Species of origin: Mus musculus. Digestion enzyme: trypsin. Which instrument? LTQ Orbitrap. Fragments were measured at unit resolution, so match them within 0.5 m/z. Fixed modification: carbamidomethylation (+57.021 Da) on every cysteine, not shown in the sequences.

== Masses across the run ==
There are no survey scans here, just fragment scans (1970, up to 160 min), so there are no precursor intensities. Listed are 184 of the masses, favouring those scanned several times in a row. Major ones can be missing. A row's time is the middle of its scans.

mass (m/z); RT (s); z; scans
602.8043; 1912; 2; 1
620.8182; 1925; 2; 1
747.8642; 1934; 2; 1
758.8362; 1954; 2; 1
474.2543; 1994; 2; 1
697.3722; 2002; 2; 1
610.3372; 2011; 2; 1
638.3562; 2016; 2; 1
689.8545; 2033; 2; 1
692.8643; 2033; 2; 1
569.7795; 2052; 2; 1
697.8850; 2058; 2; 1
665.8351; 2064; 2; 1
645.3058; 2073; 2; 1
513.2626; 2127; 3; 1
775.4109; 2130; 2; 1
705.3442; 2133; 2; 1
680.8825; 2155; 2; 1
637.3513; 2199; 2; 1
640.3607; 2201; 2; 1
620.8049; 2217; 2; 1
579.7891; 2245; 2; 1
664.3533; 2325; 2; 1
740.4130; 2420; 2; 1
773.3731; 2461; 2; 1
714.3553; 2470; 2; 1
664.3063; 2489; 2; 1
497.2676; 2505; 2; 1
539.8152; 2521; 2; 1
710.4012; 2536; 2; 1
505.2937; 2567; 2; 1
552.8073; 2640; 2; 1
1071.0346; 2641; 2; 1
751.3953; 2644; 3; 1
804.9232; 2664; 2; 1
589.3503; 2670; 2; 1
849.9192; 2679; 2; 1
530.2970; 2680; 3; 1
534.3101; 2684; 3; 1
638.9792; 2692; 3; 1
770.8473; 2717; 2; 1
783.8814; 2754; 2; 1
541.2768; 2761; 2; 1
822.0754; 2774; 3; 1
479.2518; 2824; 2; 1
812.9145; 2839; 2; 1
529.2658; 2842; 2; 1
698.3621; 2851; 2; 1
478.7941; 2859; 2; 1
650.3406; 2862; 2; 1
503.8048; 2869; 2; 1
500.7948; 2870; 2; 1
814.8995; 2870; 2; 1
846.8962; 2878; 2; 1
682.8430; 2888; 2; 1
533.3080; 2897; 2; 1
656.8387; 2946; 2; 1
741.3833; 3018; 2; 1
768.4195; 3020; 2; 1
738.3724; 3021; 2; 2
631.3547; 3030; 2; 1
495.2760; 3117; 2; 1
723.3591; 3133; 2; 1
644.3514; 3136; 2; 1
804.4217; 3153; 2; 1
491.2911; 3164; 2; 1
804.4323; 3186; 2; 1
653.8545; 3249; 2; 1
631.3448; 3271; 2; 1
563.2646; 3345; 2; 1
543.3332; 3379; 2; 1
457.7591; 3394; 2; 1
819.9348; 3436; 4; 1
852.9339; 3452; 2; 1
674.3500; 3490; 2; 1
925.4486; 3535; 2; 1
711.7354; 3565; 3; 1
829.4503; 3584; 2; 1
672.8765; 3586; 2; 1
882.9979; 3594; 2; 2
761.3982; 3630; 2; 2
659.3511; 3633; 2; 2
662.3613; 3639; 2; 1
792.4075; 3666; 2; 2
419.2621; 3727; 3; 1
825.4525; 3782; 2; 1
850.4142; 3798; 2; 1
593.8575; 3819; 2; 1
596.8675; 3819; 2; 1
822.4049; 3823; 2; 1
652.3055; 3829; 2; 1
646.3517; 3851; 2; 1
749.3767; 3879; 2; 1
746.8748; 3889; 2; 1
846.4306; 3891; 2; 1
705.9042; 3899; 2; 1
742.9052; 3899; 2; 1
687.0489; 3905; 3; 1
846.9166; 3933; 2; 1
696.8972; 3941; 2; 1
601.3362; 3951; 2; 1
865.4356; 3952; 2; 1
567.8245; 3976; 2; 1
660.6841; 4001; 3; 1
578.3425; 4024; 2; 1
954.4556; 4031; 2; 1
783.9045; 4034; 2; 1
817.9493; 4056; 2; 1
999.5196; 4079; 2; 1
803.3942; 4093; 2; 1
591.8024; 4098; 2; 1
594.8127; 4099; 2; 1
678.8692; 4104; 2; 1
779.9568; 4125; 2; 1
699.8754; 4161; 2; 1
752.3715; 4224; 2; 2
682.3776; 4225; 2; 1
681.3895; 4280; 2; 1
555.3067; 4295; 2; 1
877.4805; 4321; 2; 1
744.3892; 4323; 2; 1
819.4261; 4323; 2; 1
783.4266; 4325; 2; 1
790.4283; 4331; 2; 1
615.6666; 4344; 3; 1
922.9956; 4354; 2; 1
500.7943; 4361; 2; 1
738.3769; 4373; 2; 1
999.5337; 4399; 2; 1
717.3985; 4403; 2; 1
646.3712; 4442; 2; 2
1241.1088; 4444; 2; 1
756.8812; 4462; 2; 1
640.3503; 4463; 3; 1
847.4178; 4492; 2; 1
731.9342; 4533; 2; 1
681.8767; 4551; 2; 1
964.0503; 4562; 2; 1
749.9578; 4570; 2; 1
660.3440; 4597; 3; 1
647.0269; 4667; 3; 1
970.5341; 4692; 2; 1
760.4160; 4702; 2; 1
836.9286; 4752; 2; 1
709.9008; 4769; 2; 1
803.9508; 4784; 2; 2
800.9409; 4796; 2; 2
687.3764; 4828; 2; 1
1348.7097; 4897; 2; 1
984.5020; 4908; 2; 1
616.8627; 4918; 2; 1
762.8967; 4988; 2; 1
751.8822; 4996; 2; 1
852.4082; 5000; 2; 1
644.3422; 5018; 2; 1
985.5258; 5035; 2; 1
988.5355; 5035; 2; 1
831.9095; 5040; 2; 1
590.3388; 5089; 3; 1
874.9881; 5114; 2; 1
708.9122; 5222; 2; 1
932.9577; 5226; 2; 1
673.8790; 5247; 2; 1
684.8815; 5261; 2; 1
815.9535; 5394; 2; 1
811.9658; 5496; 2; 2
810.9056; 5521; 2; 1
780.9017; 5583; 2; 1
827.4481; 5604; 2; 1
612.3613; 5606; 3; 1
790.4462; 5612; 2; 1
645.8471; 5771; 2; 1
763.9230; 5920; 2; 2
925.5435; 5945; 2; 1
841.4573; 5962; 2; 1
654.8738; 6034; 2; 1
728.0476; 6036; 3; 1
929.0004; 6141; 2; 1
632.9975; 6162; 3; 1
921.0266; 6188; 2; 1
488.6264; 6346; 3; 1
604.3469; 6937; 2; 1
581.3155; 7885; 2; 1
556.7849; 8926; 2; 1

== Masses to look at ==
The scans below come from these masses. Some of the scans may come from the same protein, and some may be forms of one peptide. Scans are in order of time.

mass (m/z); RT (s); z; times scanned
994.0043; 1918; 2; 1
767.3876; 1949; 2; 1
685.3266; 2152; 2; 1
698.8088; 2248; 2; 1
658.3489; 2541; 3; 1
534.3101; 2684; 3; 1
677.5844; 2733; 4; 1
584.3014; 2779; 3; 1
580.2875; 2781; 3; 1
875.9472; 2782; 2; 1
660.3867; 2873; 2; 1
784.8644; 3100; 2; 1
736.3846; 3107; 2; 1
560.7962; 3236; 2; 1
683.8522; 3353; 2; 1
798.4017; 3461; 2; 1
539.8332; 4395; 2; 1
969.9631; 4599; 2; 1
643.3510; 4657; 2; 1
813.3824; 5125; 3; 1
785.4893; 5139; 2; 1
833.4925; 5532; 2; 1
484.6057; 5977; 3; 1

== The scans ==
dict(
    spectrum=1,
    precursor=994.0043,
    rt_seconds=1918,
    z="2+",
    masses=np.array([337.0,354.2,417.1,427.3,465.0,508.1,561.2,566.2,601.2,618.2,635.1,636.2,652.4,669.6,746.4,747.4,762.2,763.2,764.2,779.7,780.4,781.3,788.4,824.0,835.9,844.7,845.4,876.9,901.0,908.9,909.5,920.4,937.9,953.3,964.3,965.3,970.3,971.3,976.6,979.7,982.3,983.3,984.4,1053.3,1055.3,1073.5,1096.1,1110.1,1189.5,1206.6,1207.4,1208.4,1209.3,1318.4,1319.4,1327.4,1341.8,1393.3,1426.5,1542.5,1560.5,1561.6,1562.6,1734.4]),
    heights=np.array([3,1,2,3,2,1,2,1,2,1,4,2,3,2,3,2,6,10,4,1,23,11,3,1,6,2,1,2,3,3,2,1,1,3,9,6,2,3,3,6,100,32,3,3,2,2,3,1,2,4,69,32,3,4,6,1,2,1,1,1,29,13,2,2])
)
Interpreted peaks:
- y3 +YTK[+6.0201], 417.1
- y6 +QQD, 788.4
- y8 +PP, 982.3
- y9 +A, 1053.3
- y11 +PG, 1207.4
- y14 +PQQ, 1560.5
- y15++ +Q, 844.7
- y16++ +Q, 908.9
- b4, 427.3
- b6 +PQ, 652.4
- b7 +Q, 780.4
- y8-H2O, 964.3
- y12-NH3, 1318.4
- y15-H2O++, 835.9
- b6-NH3, 635.1
- b7-H2O, 762.2
- b7-NH3, 763.2
- b6-NH3 isotope, 636.2
- b7-NH3 isotope, 764.2
- b7 isotope, 781.3
- y8 isotope, 983.3
- y11 isotope, 1208.4
- y14 isotope, 1561.6
Matches:
1. IGQQPQQPGAPPQQDYTK[+6.0201] (99%)
Protein: Far upstream element-binding protein 2 (Khsrp, Q3U0V1)

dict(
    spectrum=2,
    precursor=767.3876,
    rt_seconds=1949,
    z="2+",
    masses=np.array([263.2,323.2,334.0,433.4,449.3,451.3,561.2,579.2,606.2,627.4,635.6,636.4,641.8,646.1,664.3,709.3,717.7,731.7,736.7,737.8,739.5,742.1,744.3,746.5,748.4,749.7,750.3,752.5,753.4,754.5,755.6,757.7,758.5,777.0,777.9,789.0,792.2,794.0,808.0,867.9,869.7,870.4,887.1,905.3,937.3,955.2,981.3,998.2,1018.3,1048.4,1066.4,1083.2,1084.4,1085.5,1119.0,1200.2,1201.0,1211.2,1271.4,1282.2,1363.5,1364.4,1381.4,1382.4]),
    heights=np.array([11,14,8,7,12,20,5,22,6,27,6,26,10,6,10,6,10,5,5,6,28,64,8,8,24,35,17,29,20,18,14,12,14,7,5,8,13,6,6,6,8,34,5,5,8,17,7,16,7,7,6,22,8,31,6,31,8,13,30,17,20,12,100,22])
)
Interpreted peaks:
- y5, 579.2
- y6 +Y, 742.1
- y7 +Q, 870.4
- y8 +Q, 998.2
- y9 +S, 1085.5
- y10 +D, 1200.2
- y11 +A, 1271.4
- y11++, 636.4
- y12++ +Y, 717.7
- b3 +VYA, 334.0
- b6 +DSQ, 664.3
- b7 +Q, 792.2
- b8 +Y, 955.2
- b9 +Q, 1083.2
- b10 +Q, 1211.2
- b11 +A, 1282.2
- b12 +V, 1381.4
- y5-H2O, 561.2
- y8-NH3, 981.3
- b6-H2O, 646.1
- b8-H2O, 937.3
- b9-NH3, 1066.4
- b12-H2O, 1363.5
- precursor-H2O++, 758.5
- b12 isotope, 1382.4
Matches:
1. VYADSQQYQQAVK[+6.0201] (99%)
Protein: Periplakin (Ppl, Q9R269)

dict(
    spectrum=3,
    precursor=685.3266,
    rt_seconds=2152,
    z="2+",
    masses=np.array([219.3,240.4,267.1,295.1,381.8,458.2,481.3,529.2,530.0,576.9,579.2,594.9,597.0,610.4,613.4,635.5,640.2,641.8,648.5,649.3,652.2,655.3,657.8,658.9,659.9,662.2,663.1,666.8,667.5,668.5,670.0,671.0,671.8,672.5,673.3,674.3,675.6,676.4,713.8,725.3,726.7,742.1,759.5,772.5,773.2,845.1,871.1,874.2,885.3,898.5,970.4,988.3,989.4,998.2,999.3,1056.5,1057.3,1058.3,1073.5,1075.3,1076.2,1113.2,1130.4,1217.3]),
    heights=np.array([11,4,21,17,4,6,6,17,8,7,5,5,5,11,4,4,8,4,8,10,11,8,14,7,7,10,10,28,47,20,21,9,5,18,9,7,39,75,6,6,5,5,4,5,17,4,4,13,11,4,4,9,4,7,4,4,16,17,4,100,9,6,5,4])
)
Interpreted peaks:
- y4, 481.3
- y5 +E, 610.4
- y6 +Y, 773.2
- y7 +T, 874.2
- y8 +N, 988.3
- y9 +S, 1075.3
- b2 +YM, 295.1
- b3 +S, 381.8
- b5 +NT, 597.0
- b9, 1130.4
- b10 +S, 1217.3
- y8-H2O, 970.4
- y9-H2O, 1057.3
- y9-NH3, 1058.3
- y9-H2O++, 529.2
- b5-H2O, 579.2
- b6-H2O, 742.1
- b7-H2O, 871.1
- b9-NH3, 1113.2
- a2, 267.1
- precursor-H2O++, 676.4
- y8 isotope, 989.4
- y9 isotope, 1076.2
Matches:
1. YMSNTYEQLSK[+6.0201] (99%)
Protein: Ubiquitin carboxyl-terminal hydrolase 4 (Usp4, P35123)

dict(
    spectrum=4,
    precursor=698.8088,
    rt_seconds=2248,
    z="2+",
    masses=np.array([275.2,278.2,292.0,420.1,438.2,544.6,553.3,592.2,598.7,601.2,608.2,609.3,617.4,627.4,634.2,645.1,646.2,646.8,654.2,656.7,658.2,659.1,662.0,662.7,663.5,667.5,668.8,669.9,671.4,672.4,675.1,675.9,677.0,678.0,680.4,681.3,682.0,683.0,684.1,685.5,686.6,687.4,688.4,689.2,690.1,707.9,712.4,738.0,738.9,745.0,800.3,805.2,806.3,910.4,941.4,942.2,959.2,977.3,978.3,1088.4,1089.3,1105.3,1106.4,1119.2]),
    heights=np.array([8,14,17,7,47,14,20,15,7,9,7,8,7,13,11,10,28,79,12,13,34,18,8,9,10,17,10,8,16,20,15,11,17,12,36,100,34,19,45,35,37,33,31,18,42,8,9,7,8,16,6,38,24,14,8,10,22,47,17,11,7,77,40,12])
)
Interpreted peaks:
- y3 +CPR[+6.0201], 438.2
- y4 +Y, 601.2
- y5 +G, 658.2
- y6 +F, 805.2
- y8 +GD, 977.3
- y9 +Q, 1105.3
- y9++, 553.3
- y10++ +Q, 617.4
- b2 +YQ, 292.0
- b5 +QGD, 592.2
- b8 +FGY, 959.2
- b9 +C, 1119.2
- y10-H2O++, 608.2
- b8-NH3, 942.2
- precursor-H2O++, 690.1
- y5 isotope, 659.1
- y6 isotope, 806.3
- y8 isotope, 978.3
- y9 isotope, 1106.4
Matches:
1. YQQGDFGYCPR[+6.0201] (99%)
Protein: Casein kinase II subunit beta (Csnk2b, P67871)

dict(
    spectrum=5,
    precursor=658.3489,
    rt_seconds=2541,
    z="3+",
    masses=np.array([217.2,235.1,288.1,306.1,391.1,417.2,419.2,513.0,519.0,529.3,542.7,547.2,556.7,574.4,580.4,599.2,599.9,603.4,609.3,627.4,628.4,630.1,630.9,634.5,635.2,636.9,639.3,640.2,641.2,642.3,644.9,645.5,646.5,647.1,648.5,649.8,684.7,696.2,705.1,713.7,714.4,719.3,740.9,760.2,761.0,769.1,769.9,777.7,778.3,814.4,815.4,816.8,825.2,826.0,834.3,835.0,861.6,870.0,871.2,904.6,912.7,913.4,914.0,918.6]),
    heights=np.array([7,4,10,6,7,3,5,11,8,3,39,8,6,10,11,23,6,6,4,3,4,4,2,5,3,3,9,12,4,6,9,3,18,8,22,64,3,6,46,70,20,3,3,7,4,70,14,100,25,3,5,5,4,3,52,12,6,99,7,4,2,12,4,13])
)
Interpreted peaks:
- y9++, 542.7
- y10++ +L, 599.2
- y11++ +T, 649.8
- y12++ +Q, 713.7
- y13++ +Q, 777.7
- y13+++, 519.0
- y14++ +L, 834.3
- y15++ +A, 870.0
- y15+++, 580.4
- y16++ +S, 913.4
- b2 +FS, 235.1
- b3 +A, 306.1
- b4 +L, 419.2
- b5 +Q, 547.2
- b2-H2O, 217.2
- b3-H2O, 288.1
Matches:
1. FSALQQTLPAENTDNR[+6.0201]R[+6.0201] (99%)
Protein: Eukaryotic translation initiation factor 4 gamma 1 (Eif4g1, Q6NZJ6)

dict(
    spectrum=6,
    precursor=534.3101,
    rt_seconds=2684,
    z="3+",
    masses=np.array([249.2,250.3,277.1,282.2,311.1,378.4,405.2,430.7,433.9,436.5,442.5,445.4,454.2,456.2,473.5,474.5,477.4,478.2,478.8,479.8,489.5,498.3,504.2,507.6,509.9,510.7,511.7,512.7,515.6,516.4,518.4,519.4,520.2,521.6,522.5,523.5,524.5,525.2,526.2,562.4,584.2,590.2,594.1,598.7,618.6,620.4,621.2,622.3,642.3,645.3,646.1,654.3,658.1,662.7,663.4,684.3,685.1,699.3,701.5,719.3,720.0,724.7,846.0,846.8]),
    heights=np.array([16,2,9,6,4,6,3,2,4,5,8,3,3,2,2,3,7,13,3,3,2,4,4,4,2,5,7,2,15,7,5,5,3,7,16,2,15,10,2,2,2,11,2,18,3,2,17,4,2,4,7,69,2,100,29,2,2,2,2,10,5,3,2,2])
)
Interpreted peaks:
- y2 +TR[+6.0201], 282.2
- y4 +LE, 524.5
- y5 +P, 621.2
- y8++ +AEK[+6.0201], 478.2
- y10++ +QL, 598.7
- y11++ +Q, 662.7
- y12++ +L, 719.3
- b2 +YL, 277.1
- b3 +Q, 405.2
- a2, 249.2
- y11+++ or y7++, 442.5
- y11-H2O++ or y11-NH3++, 654.3
- y5 isotope, 622.3
Matches:
1. YLQQLAEK[+6.0201]PLETR[+6.0201] (99%)
Protein: AMP deaminase 2 (Ampd2, Q9DBT5)

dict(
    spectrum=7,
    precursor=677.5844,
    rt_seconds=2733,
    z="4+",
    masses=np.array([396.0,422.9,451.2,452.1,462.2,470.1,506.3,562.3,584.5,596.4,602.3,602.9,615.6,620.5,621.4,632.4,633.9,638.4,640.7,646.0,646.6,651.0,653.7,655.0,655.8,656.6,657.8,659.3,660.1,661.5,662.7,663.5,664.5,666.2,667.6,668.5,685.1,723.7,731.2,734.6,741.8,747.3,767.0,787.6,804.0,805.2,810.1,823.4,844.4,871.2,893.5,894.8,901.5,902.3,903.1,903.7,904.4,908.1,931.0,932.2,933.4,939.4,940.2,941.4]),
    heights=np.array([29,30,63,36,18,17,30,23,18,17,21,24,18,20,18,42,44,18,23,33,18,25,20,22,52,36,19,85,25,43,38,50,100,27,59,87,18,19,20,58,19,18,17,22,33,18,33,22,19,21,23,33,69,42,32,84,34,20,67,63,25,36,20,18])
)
Interpreted peaks: no assignments
Matches: unassigned

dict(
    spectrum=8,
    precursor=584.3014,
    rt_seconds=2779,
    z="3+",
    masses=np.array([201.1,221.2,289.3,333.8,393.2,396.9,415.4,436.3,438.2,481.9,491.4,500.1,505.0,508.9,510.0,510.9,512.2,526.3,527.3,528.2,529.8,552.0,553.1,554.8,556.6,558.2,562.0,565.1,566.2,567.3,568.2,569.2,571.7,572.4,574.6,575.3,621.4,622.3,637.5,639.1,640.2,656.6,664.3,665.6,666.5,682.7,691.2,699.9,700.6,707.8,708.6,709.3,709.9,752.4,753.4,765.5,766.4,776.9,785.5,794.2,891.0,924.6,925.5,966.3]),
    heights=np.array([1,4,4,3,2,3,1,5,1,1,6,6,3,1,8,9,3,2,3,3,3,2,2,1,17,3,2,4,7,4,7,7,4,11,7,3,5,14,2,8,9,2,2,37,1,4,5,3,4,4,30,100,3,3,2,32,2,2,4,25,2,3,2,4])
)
Interpreted peaks:
- y4, 527.3
- y7++ +SQE, 436.3
- y9++ +IQ, 556.6
- y10++ +M, 622.3
- y11++ +S, 665.6
- y12++ +S, 709.3
- y13++ +I, 765.5
- y13+++, 510.9
- y14++ +G, 794.2
- b2 +YG, 221.2
- b6, 639.1
- b7 +I, 752.4
Matches:
1. YGISSMIQSQEK[+6.0201]PDR[+6.0201] (99%)
Protein: Aspartate--tRNA ligase, cytoplasmic (Dars1, Q922B2)

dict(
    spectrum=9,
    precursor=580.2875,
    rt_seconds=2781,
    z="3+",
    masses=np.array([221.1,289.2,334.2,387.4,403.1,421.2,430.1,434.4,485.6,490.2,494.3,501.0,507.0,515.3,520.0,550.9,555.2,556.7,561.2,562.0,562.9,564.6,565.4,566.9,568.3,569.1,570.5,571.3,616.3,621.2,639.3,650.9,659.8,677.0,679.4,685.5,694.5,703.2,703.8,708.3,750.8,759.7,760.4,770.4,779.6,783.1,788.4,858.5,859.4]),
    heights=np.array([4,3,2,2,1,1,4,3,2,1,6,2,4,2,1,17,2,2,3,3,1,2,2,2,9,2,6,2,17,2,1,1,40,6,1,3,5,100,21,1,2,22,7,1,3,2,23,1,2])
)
Relative to scan 8, this peptide measures about 12.04 Da lighter. Recurring here: scan 8's b2. Shifted by that mass, divided by the ion's charge: that scan's y4 to 515.3, y7++ to 430.1, y9++ to 550.9, y10++ to 616.3, y11++ to 659.8.
Interpreted peaks:
- y4, 515.3
- y7++ +SQE, 430.1
- y8++ +Q, 494.3
- y9++ +I, 550.9
- y10++ +M, 616.3
- y11++ +S, 659.8
- y12++ +S, 703.2
- y13++ +I, 759.7
- y14++ +G, 788.4
- b2 +YG, 221.1
- b3 +I, 334.2
- b12++, 677.0
Matches:
1. YGISSMIQSQEKPDR (99%)
Protein: Aspartate--tRNA ligase, cytoplasmic (Dars1, Q922B2)

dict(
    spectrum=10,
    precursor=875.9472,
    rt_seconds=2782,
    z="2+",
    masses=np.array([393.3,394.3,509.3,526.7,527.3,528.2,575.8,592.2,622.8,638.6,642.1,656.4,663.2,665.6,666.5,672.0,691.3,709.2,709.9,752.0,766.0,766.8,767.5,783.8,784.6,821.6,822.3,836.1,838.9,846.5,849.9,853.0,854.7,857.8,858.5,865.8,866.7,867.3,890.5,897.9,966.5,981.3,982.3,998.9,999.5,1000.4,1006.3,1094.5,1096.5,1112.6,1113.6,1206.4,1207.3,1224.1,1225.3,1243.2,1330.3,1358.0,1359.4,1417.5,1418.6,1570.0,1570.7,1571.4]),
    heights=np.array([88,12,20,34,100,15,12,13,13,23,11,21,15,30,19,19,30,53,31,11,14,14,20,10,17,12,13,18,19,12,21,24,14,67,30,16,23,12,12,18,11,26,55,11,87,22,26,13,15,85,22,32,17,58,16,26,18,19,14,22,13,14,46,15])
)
Same neutral mass as scan 8, in a different charge state and at about the same time. Shared peaks include that scan's y4, y11++, y12++ and y13++.
Interpreted peaks:
- y3 +PDR[+6.0201], 393.3
- y4 +K[+6.0201], 527.3
- y5 +E, 656.4
- y6 +Q, 784.6
- y8 +QS, 999.5
- y9 +I, 1112.6
- y11++ +SM, 665.6
- y12 +S, 1417.5
- y12++, 709.2
- y13++ +I, 766.0
- b14, 1570.7
- y4-H2O, 509.3
- y9-H2O, 1094.5
- y3 isotope, 394.3
- y4 isotope, 528.2
- y8 isotope, 1000.4
- y9 isotope, 1113.6
- y12 isotope, 1418.6
Matches:
1. YGISSMIQSQEK[+6.0201]PDR[+6.0201] (98%)
Protein: Aspartate--tRNA ligase, cytoplasmic (Dars1, Q922B2)

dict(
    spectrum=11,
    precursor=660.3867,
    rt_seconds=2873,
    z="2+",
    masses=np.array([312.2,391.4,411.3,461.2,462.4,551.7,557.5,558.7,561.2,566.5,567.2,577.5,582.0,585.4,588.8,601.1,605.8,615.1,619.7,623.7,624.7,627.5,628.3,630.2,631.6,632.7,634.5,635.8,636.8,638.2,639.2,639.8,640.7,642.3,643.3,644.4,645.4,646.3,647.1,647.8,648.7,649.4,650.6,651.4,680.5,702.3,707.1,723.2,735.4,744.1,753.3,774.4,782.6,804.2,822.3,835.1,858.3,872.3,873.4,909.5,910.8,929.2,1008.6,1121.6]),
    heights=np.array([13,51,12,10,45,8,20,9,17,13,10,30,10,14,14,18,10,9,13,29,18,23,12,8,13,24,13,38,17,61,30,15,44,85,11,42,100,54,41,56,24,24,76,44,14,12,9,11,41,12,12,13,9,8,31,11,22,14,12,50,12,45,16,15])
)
Interpreted peaks:
- y3 +PLR[+6.0201], 391.4
- y4 +A, 462.4
- y5 +D, 577.5
- y7 +AS, 735.4
- y8 +S, 822.3
- y9 +S, 909.5
- y11 +LV, 1121.6
- b3 +VVL, 312.2
- b4 +V, 411.3
- b6 +SS, 585.4
- b9 +ASD, 858.3
- y10 or b11-H2O, 1008.6
Matches:
1. VVLVSSASDAPLR[+6.0201] (99%)
Protein: Utrophin (Utrn, E9Q6R7)

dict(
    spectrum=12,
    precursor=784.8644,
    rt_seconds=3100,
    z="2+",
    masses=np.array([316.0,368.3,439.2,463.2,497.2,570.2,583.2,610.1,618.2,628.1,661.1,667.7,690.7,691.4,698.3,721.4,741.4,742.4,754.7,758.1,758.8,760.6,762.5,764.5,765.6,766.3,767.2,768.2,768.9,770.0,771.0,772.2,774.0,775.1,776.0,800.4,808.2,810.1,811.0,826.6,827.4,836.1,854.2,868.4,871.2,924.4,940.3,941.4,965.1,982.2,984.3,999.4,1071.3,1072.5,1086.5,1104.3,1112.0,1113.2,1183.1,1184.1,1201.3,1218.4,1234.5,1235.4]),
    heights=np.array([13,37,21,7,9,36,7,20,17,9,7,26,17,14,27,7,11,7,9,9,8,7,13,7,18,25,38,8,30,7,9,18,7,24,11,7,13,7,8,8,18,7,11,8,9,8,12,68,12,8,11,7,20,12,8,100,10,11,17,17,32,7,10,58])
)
Interpreted peaks:
- y3 +SQK[+6.0201], 368.3
- y4 +A, 439.2
- y5 +M, 570.2
- y6 +Q, 698.3
- y7 +E, 827.4
- y8 +N, 941.4
- y9 +Y, 1104.3
- y10 +M, 1235.4
- y10++, 618.2
- y11++ +V, 667.7
- b5, 628.1
- b7 +NE, 871.2
- b8 +Q, 999.4
- b10 +MA, 1201.3
- y8-NH3, 924.4
- y10-NH3, 1218.4
- b3-H2O, 316.0
- b5-H2O, 610.1
- b7-NH3, 854.2
- b8-NH3, 982.2
Matches:
1. FSVMYNEQMASQK[+6.0201] (99%)
Protein: UbiE1 (Tmt1a, Q1XG79)

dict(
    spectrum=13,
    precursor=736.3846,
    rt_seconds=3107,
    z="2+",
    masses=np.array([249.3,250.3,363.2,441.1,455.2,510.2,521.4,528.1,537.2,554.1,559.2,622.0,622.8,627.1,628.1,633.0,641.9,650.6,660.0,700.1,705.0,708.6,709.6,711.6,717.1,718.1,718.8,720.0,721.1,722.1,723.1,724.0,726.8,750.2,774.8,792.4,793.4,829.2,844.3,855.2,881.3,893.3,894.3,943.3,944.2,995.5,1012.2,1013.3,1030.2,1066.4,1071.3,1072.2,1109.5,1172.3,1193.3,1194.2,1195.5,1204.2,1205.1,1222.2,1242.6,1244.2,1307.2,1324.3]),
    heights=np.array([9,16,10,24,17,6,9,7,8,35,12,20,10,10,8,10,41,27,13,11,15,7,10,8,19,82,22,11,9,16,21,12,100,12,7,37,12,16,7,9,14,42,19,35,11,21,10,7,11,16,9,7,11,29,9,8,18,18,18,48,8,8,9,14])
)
Interpreted peaks:
- y2 +PK[+6.0201], 250.3
- y3 +L, 363.2
- y5 +SA, 521.4
- y7 +TQ, 750.2
- y8 +M, 881.3
- y8++, 441.1
- y9 +N, 995.5
- y10 +A, 1066.4
- y11 +E, 1195.5
- b6, 722.1
- b10, 1109.5
- b11 +L, 1222.2
Matches:
1. YLEANMTQSALPK[+6.0201] (99%)
Protein: Obg-like ATPase 1 (Ola1, Q9CZ30)

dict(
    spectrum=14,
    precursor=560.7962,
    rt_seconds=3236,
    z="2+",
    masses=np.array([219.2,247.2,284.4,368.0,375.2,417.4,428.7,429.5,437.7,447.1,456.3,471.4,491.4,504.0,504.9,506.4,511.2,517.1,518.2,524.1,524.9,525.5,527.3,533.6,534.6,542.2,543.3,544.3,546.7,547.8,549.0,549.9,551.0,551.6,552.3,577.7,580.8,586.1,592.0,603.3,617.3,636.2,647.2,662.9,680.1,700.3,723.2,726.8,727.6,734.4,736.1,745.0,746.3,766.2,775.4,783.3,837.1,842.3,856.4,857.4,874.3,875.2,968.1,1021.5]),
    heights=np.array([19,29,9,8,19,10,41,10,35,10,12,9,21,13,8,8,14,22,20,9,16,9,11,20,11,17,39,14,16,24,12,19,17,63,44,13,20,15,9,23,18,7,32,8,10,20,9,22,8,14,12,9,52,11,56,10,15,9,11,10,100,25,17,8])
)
Interpreted peaks:
- y4, 518.2
- y5 +E, 647.2
- y6 +V, 746.3
- y7 +Q, 874.3
- y7++, 437.7
- y8 +F, 1021.5
- y8++, 511.2
- b2 +VF, 247.2
- b3 +Q, 375.2
- b5 +VE, 603.3
- y7-H2O, 856.4
- b4-H2O, 456.3
- precursor-H2O++, 551.6
- y7 isotope, 875.2
Matches:
1. VFQVEYAMK[+6.0201] (99%)
Protein: Proteasome subunit alpha type-3 (Psma3, O70435)

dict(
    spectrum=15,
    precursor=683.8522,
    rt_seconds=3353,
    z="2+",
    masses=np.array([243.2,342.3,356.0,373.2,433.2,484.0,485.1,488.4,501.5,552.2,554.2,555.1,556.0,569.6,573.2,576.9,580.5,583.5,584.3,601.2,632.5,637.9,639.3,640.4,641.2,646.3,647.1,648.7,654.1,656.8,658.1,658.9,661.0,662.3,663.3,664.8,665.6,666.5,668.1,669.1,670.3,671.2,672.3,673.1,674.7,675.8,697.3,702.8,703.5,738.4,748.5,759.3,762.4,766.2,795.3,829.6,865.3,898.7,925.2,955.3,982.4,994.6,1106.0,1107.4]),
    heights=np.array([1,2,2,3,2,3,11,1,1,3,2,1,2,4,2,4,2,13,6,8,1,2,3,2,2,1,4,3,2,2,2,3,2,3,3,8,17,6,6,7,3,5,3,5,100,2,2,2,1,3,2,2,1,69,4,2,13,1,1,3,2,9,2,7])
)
Interpreted peaks:
- y6, 766.2
- y7 +V, 865.3
- y8 +E, 994.6
- y9 +I, 1107.4
- y9++, 554.2
- b3 +QMI, 373.2
- b5 +EV, 601.2
- b4-H2O, 484.0
- b4-NH3, 485.1
- b7-NH3, 795.3
- b8-NH3, 955.3
- a5, 573.2
- precursor-H2O++, 674.7
Matches:
1. QMIEVPNCITR[+6.0201] (99%)
Protein: Interferon-activable protein 205-A (Ifi205a, Q8CGE8) (or a close relative)

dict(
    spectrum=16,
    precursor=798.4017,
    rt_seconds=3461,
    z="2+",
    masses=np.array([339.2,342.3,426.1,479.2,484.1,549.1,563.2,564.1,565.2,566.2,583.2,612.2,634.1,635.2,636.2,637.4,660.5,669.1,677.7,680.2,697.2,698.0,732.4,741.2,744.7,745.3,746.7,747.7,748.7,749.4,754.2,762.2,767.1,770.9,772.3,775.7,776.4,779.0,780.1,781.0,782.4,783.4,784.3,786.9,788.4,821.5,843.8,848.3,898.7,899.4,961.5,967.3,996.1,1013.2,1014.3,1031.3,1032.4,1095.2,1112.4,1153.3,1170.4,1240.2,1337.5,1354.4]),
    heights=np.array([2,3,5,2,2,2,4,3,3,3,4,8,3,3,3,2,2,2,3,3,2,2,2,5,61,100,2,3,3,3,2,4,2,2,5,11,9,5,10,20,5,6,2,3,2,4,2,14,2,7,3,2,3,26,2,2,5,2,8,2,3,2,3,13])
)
Interpreted peaks:
- y3 +SWK[+6.0201], 426.1
- y4 +W, 612.2
- y5 +E, 741.2
- y7 +GT, 899.4
- y8 +N, 1013.2
- y9 +V, 1112.4
- y11 +NQ, 1354.4
- y11++, 677.7
- b4, 484.1
- b5 +V, 583.2
- b6 +N, 697.2
- b7 +G, 754.2
- b10 +TEW, 1170.4
- y11-NH3, 1337.5
- b5-NH3, 566.2
- b6-NH3, 680.2
- b9-NH3, 967.3
- b10-NH3, 1153.3
- y8 isotope, 1014.3
Matches:
1. LQNQVNGTEWSWK[+6.0201] (99%)
Protein: Exportin-1 (Xpo1, Q6P5F9)

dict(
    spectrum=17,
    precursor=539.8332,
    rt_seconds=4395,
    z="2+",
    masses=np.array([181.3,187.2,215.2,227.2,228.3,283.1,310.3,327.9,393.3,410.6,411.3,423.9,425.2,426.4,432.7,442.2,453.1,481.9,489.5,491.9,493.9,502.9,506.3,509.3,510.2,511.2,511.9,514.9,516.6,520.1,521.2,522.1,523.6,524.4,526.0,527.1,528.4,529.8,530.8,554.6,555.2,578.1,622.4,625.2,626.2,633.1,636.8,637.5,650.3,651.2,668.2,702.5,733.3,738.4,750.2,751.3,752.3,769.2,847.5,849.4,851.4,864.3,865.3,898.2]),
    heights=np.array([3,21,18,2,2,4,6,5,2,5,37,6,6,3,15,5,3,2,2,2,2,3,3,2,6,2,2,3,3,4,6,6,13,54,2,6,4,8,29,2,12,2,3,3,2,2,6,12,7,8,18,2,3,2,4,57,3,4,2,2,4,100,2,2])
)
Interpreted peaks:
- y3 +TER[+6.0201], 411.3
- y4 +L, 524.4
- y5 +I, 637.5
- y6 +N, 751.3
- y7 +I, 864.3
- y7++, 432.7
- b2 +TL, 215.2
- b4 +IN, 442.2
- b5 +I, 555.2
- b6 +L, 668.2
- y4-H2O, 506.3
- y6-H2O, 733.3
- y7-NH3, 847.5
- b4-NH3, 425.2
- b6-H2O, 650.3
- a2, 187.2
- precursor-H2O++, 530.8
- y7 isotope, 865.3
Matches:
1. TLINILTER[+6.0201] (99%)
Protein: Annexin A3 (Anxa3, O35639)

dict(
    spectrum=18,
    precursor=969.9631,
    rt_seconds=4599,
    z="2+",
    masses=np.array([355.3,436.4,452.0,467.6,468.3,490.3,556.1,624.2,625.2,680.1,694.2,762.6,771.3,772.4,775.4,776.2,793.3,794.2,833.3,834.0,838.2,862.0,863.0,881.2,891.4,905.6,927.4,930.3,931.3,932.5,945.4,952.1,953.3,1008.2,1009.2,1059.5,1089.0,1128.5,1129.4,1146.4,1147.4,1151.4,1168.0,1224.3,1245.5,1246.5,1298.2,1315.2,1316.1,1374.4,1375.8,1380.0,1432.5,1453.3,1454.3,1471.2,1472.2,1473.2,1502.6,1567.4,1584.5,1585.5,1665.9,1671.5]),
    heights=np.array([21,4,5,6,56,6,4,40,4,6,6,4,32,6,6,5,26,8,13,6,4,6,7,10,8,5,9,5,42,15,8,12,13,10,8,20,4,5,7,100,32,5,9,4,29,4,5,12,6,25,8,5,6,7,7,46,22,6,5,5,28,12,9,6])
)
Interpreted peaks:
- y3 +SSR[+6.0201], 355.3
- y4 +L, 468.3
- y6 +GV, 624.2
- y7 +F, 771.3
- y8 +C, 931.3
- y9 +Q, 1059.5
- y10 +S, 1146.4
- y11 +V, 1245.5
- y12 +E, 1374.4
- y13 +Q, 1502.6
- y14 +Y, 1665.9
- y14++, 833.3
- b5, 694.2
- b6 +V, 793.3
- b8 +SQ, 1008.2
- b10 +CF, 1315.2
- b12 +GV, 1471.2
- b13 +L, 1584.5
- b14 +S, 1671.5
- y10-H2O, 1128.5
- y10-NH3, 1129.4
- b7-NH3, 863.0
- b9-NH3, 1151.4
- b10-NH3, 1298.2
- b12-H2O, 1453.3
- b13-NH3, 1567.4
- y6 isotope, 625.2
- y7 isotope, 772.4
- b6 isotope, 794.2
- y8 isotope, 932.5
- y10 isotope, 1147.4
- y11 isotope, 1246.5
- b10 isotope, 1316.1
- b12 isotope, 1472.2
- b13 isotope, 1585.5
Matches:
1. ICYQEVSQCFGVLSSR[+6.0201] (99%)
Protein: DNA damage-binding protein 1 (Ddb1, Q3U1J4)

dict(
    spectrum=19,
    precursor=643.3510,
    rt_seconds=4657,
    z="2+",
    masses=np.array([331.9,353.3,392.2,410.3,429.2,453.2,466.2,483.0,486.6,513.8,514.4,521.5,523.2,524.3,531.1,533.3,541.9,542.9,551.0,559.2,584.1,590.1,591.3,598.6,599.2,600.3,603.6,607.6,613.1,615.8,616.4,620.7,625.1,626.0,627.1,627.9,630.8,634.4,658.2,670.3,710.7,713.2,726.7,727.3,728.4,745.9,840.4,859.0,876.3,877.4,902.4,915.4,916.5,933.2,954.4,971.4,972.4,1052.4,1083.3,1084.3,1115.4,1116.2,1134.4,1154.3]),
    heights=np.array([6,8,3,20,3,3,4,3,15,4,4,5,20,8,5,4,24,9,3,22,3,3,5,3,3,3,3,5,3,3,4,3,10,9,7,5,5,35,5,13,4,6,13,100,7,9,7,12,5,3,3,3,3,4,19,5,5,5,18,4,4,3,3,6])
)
Interpreted peaks:
- y3 +SLK[+6.0201], 353.3
- y4 +G, 410.3
- y5 +L, 523.2
- y6 +F, 670.3
- y7 +G, 727.3
- y8 +L, 840.4
- y9 +N, 954.4
- y10 +E, 1083.3
- b3 +MAE, 331.9
- b5 +NL, 559.2
- b8 +GFL, 876.3
- y4-H2O, 392.2
- b6-NH3, 599.2
- b9-H2O, 915.4
- b11-H2O, 1115.4
- a5, 531.1
- b5-NH3 or y10++, 541.9
- precursor-H2O++, 634.4
- y5 isotope, 524.3
- y7 isotope, 728.4
- b8 isotope, 877.4
- y10 isotope, 1084.3
- b11-H2O isotope, 1116.2
Matches:
1. MAENLGFLGSLK[+6.0201] (99%)
Protein: Succinate--CoA ligase [GDP-forming] subunit beta, mitochondrial (Suclg2, Q9Z2I8)

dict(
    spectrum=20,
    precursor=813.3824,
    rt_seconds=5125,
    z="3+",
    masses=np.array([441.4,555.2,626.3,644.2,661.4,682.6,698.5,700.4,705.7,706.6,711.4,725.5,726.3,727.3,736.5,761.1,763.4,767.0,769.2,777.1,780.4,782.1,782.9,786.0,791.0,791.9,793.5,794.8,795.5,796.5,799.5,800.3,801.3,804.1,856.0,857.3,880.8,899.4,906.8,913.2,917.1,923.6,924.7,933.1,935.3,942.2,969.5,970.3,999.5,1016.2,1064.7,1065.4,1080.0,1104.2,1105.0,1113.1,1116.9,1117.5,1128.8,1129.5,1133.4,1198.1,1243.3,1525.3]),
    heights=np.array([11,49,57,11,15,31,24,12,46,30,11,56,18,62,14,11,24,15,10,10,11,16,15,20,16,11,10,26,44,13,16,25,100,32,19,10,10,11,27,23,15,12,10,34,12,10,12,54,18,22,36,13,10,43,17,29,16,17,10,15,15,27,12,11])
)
Interpreted peaks:
- y4, 555.2
- y5 +A, 626.3
- y6 +T, 727.3
- y7 +W, 913.2
- y8 +G, 970.3
- y9 +Y, 1133.4
- y11++ +ST, 661.4
- y13++ +VT, 761.1
- b6, 644.2
- b7 +C, 804.1
- b8 +I, 917.1
- b9 +V, 1016.2
- b10 +T, 1117.5
- b14++, 763.4
- b16++ +WT, 906.8
- b17++ +A, 942.2
- b18++ +N, 999.5
- b19++ +M, 1064.7
- b20++ +E, 1129.5
Matches:
1. LVSSPCCIVTSTYGWTANMER[+6.0201] (99%)
Protein: Heat shock protein HSP 90-beta (Hsp90ab1, P11499)

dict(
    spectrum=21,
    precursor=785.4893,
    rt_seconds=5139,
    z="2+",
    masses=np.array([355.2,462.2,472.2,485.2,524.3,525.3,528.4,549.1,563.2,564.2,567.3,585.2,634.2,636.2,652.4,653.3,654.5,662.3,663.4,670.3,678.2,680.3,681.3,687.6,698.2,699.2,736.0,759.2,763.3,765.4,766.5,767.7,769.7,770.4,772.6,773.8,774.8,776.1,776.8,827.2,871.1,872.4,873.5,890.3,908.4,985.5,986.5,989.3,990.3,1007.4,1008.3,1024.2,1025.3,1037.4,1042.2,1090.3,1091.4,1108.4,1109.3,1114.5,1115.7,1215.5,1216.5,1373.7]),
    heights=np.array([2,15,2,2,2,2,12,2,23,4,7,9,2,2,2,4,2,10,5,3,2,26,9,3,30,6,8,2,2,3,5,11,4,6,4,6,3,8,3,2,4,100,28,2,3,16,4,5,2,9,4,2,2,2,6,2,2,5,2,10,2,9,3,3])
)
Interpreted peaks:
- y4, 462.2
- y5 +T, 563.2
- y6 +V, 662.3
- y8 +PI, 872.4
- y9 +L, 985.5
- y10 +E, 1114.5
- y11 +T, 1215.5
- b6, 585.2
- b7 +L, 698.2
- b9 +PI, 908.4
- b10 +V, 1007.4
- b11 +T, 1108.4
- b6-H2O, 567.3
- b7-H2O, 680.3
- b9-H2O, 890.3
- a7, 670.3
- y5 isotope, 564.2
- y6 isotope, 663.4
- b7-H2O isotope, 681.3
- b7 isotope, 699.2
- y8 isotope, 873.5
- y9 isotope, 986.5
- b10 isotope, 1008.3
- b11 isotope, 1109.3
- y10 isotope, 1115.7
- y11 isotope, 1216.5
Matches:
1. LLGATELPIVTPALR[+6.0201] (99%)
Protein: Importin subunit alpha-1 (Kpna2, P52293)

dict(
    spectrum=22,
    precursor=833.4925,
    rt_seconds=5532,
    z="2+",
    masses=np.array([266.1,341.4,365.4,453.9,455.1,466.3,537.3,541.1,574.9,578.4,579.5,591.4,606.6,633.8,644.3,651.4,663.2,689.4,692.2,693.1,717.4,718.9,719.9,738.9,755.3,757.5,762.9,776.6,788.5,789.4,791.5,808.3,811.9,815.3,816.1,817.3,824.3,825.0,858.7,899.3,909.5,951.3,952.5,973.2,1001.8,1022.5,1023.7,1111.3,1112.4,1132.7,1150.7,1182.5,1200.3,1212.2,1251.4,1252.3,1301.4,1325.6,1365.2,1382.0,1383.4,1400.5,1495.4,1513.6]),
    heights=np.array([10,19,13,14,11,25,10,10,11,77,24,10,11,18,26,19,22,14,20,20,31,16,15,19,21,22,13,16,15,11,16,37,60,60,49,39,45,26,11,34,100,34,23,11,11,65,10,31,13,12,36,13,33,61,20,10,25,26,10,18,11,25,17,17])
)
Interpreted peaks:
- y2 +LK[+6.0201], 266.1
- y3 +V, 365.4
- y4 +T, 466.3
- y6 +NL, 693.1
- y7 +D, 808.3
- y8 +T, 909.5
- y9 +L, 1022.5
- y10 +Q, 1150.7
- y11 +T, 1251.4
- b6, 644.3
- b7 +L, 757.5
- b11, 1200.3
- b12 +T, 1301.4
- b14 +VL, 1513.6
- b11-H2O, 1182.5
- precursor-H2O++, 824.3
- y11 isotope, 1252.3
Matches:
1. ITSLTQLTDNLTVLK[+6.0201] (99%)
Protein: E3 ubiquitin-protein ligase TRIM32 (Trim32, Q8CH72)

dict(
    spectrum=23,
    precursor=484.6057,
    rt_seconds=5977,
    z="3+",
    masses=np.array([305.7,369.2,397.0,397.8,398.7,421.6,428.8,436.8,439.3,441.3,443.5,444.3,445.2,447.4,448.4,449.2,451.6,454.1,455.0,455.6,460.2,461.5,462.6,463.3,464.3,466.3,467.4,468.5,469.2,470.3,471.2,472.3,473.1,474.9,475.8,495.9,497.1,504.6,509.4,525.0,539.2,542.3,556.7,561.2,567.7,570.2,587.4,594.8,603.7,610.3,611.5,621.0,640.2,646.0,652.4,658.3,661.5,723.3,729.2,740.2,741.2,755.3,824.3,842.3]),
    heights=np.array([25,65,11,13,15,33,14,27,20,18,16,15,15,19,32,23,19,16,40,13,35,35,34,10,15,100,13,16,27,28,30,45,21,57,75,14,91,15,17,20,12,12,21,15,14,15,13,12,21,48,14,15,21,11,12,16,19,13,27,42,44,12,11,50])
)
Interpreted peaks:
- y3 +GMR[+6.0201], 369.2
- y4 +Q, 497.1
- y5 +I, 610.3
- y6 +I, 723.3
- y7++ +A, 397.8
- y8++ +T, 448.4
- y9++ +L, 504.6
- y10++ +I, 561.2
- b7, 729.2
- b8 +I, 842.3
- b8++, 421.6
- b10++ +IQ, 542.3
- b5-H2O, 539.2
- b6-H2O, 640.2
- b8-H2O, 824.3
- y5 isotope, 611.5
Matches:
1. SNEILTAIIQGMR[+6.0201] (99%)
Protein: Importin subunit beta-1 (Kpnb1, P70168)

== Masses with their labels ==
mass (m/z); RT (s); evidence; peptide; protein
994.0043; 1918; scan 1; IGQQPQQPGAPPQQDYTK[+6.0201]; Khsrp
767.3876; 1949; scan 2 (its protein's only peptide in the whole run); VYADSQQYQQAVK[+6.0201]; Ppl (rests on one peptide)
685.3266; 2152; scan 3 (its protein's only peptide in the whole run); YMSNTYEQLSK[+6.0201]; Usp4 (rests on one peptide)
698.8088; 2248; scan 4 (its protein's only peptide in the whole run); YQQGDFGYCPR[+6.0201]; Csnk2b (rests on one peptide)
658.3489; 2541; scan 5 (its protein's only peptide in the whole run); FSALQQTLPAENTDNR[+6.0201]R[+6.0201]; Eif4g1 (rests on one peptide)
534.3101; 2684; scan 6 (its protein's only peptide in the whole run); YLQQLAEK[+6.0201]PLETR[+6.0201]; Ampd2 (rests on one peptide)
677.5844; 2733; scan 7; no label; -
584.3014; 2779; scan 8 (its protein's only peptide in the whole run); YGISSMIQSQEK[+6.0201]PDR[+6.0201]; Dars1 (rests on one peptide)
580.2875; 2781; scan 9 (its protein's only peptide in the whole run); YGISSMIQSQEKPDR; Dars1 (rests on one peptide)
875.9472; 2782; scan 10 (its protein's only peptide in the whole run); YGISSMIQSQEK[+6.0201]PDR[+6.0201]; Dars1 (rests on one peptide)
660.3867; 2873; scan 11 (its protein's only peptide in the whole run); VVLVSSASDAPLR[+6.0201]; Utrn (rests on one peptide)
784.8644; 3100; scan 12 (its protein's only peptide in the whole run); FSVMYNEQMASQK[+6.0201]; Tmt1a (rests on one peptide)
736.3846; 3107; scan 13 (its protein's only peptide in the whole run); YLEANMTQSALPK[+6.0201]; Ola1 (rests on one peptide)
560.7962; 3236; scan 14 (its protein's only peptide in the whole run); VFQVEYAMK[+6.0201]; Psma3 (rests on one peptide)
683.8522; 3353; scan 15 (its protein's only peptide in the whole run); QMIEVPNCITR[+6.0201]; Ifi205a (or a close relative) (rests on one peptide)
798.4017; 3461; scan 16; LQNQVNGTEWSWK[+6.0201]; Xpo1
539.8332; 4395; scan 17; TLINILTER[+6.0201]; Anxa3
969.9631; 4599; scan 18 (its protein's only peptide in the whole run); ICYQEVSQCFGVLSSR[+6.0201]; Ddb1 (rests on one peptide)
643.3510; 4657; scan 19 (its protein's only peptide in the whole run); MAENLGFLGSLK[+6.0201]; Suclg2 (rests on one peptide)
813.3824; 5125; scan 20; LVSSPCCIVTSTYGWTANMER[+6.0201]; Hsp90ab1
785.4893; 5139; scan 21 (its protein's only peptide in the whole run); LLGATELPIVTPALR[+6.0201]; Kpna2 (rests on one peptide)
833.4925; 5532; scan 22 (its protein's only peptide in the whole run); ITSLTQLTDNLTVLK[+6.0201]; Trim32 (rests on one peptide)
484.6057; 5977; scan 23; SNEILTAIIQGMR[+6.0201]; Kpnb1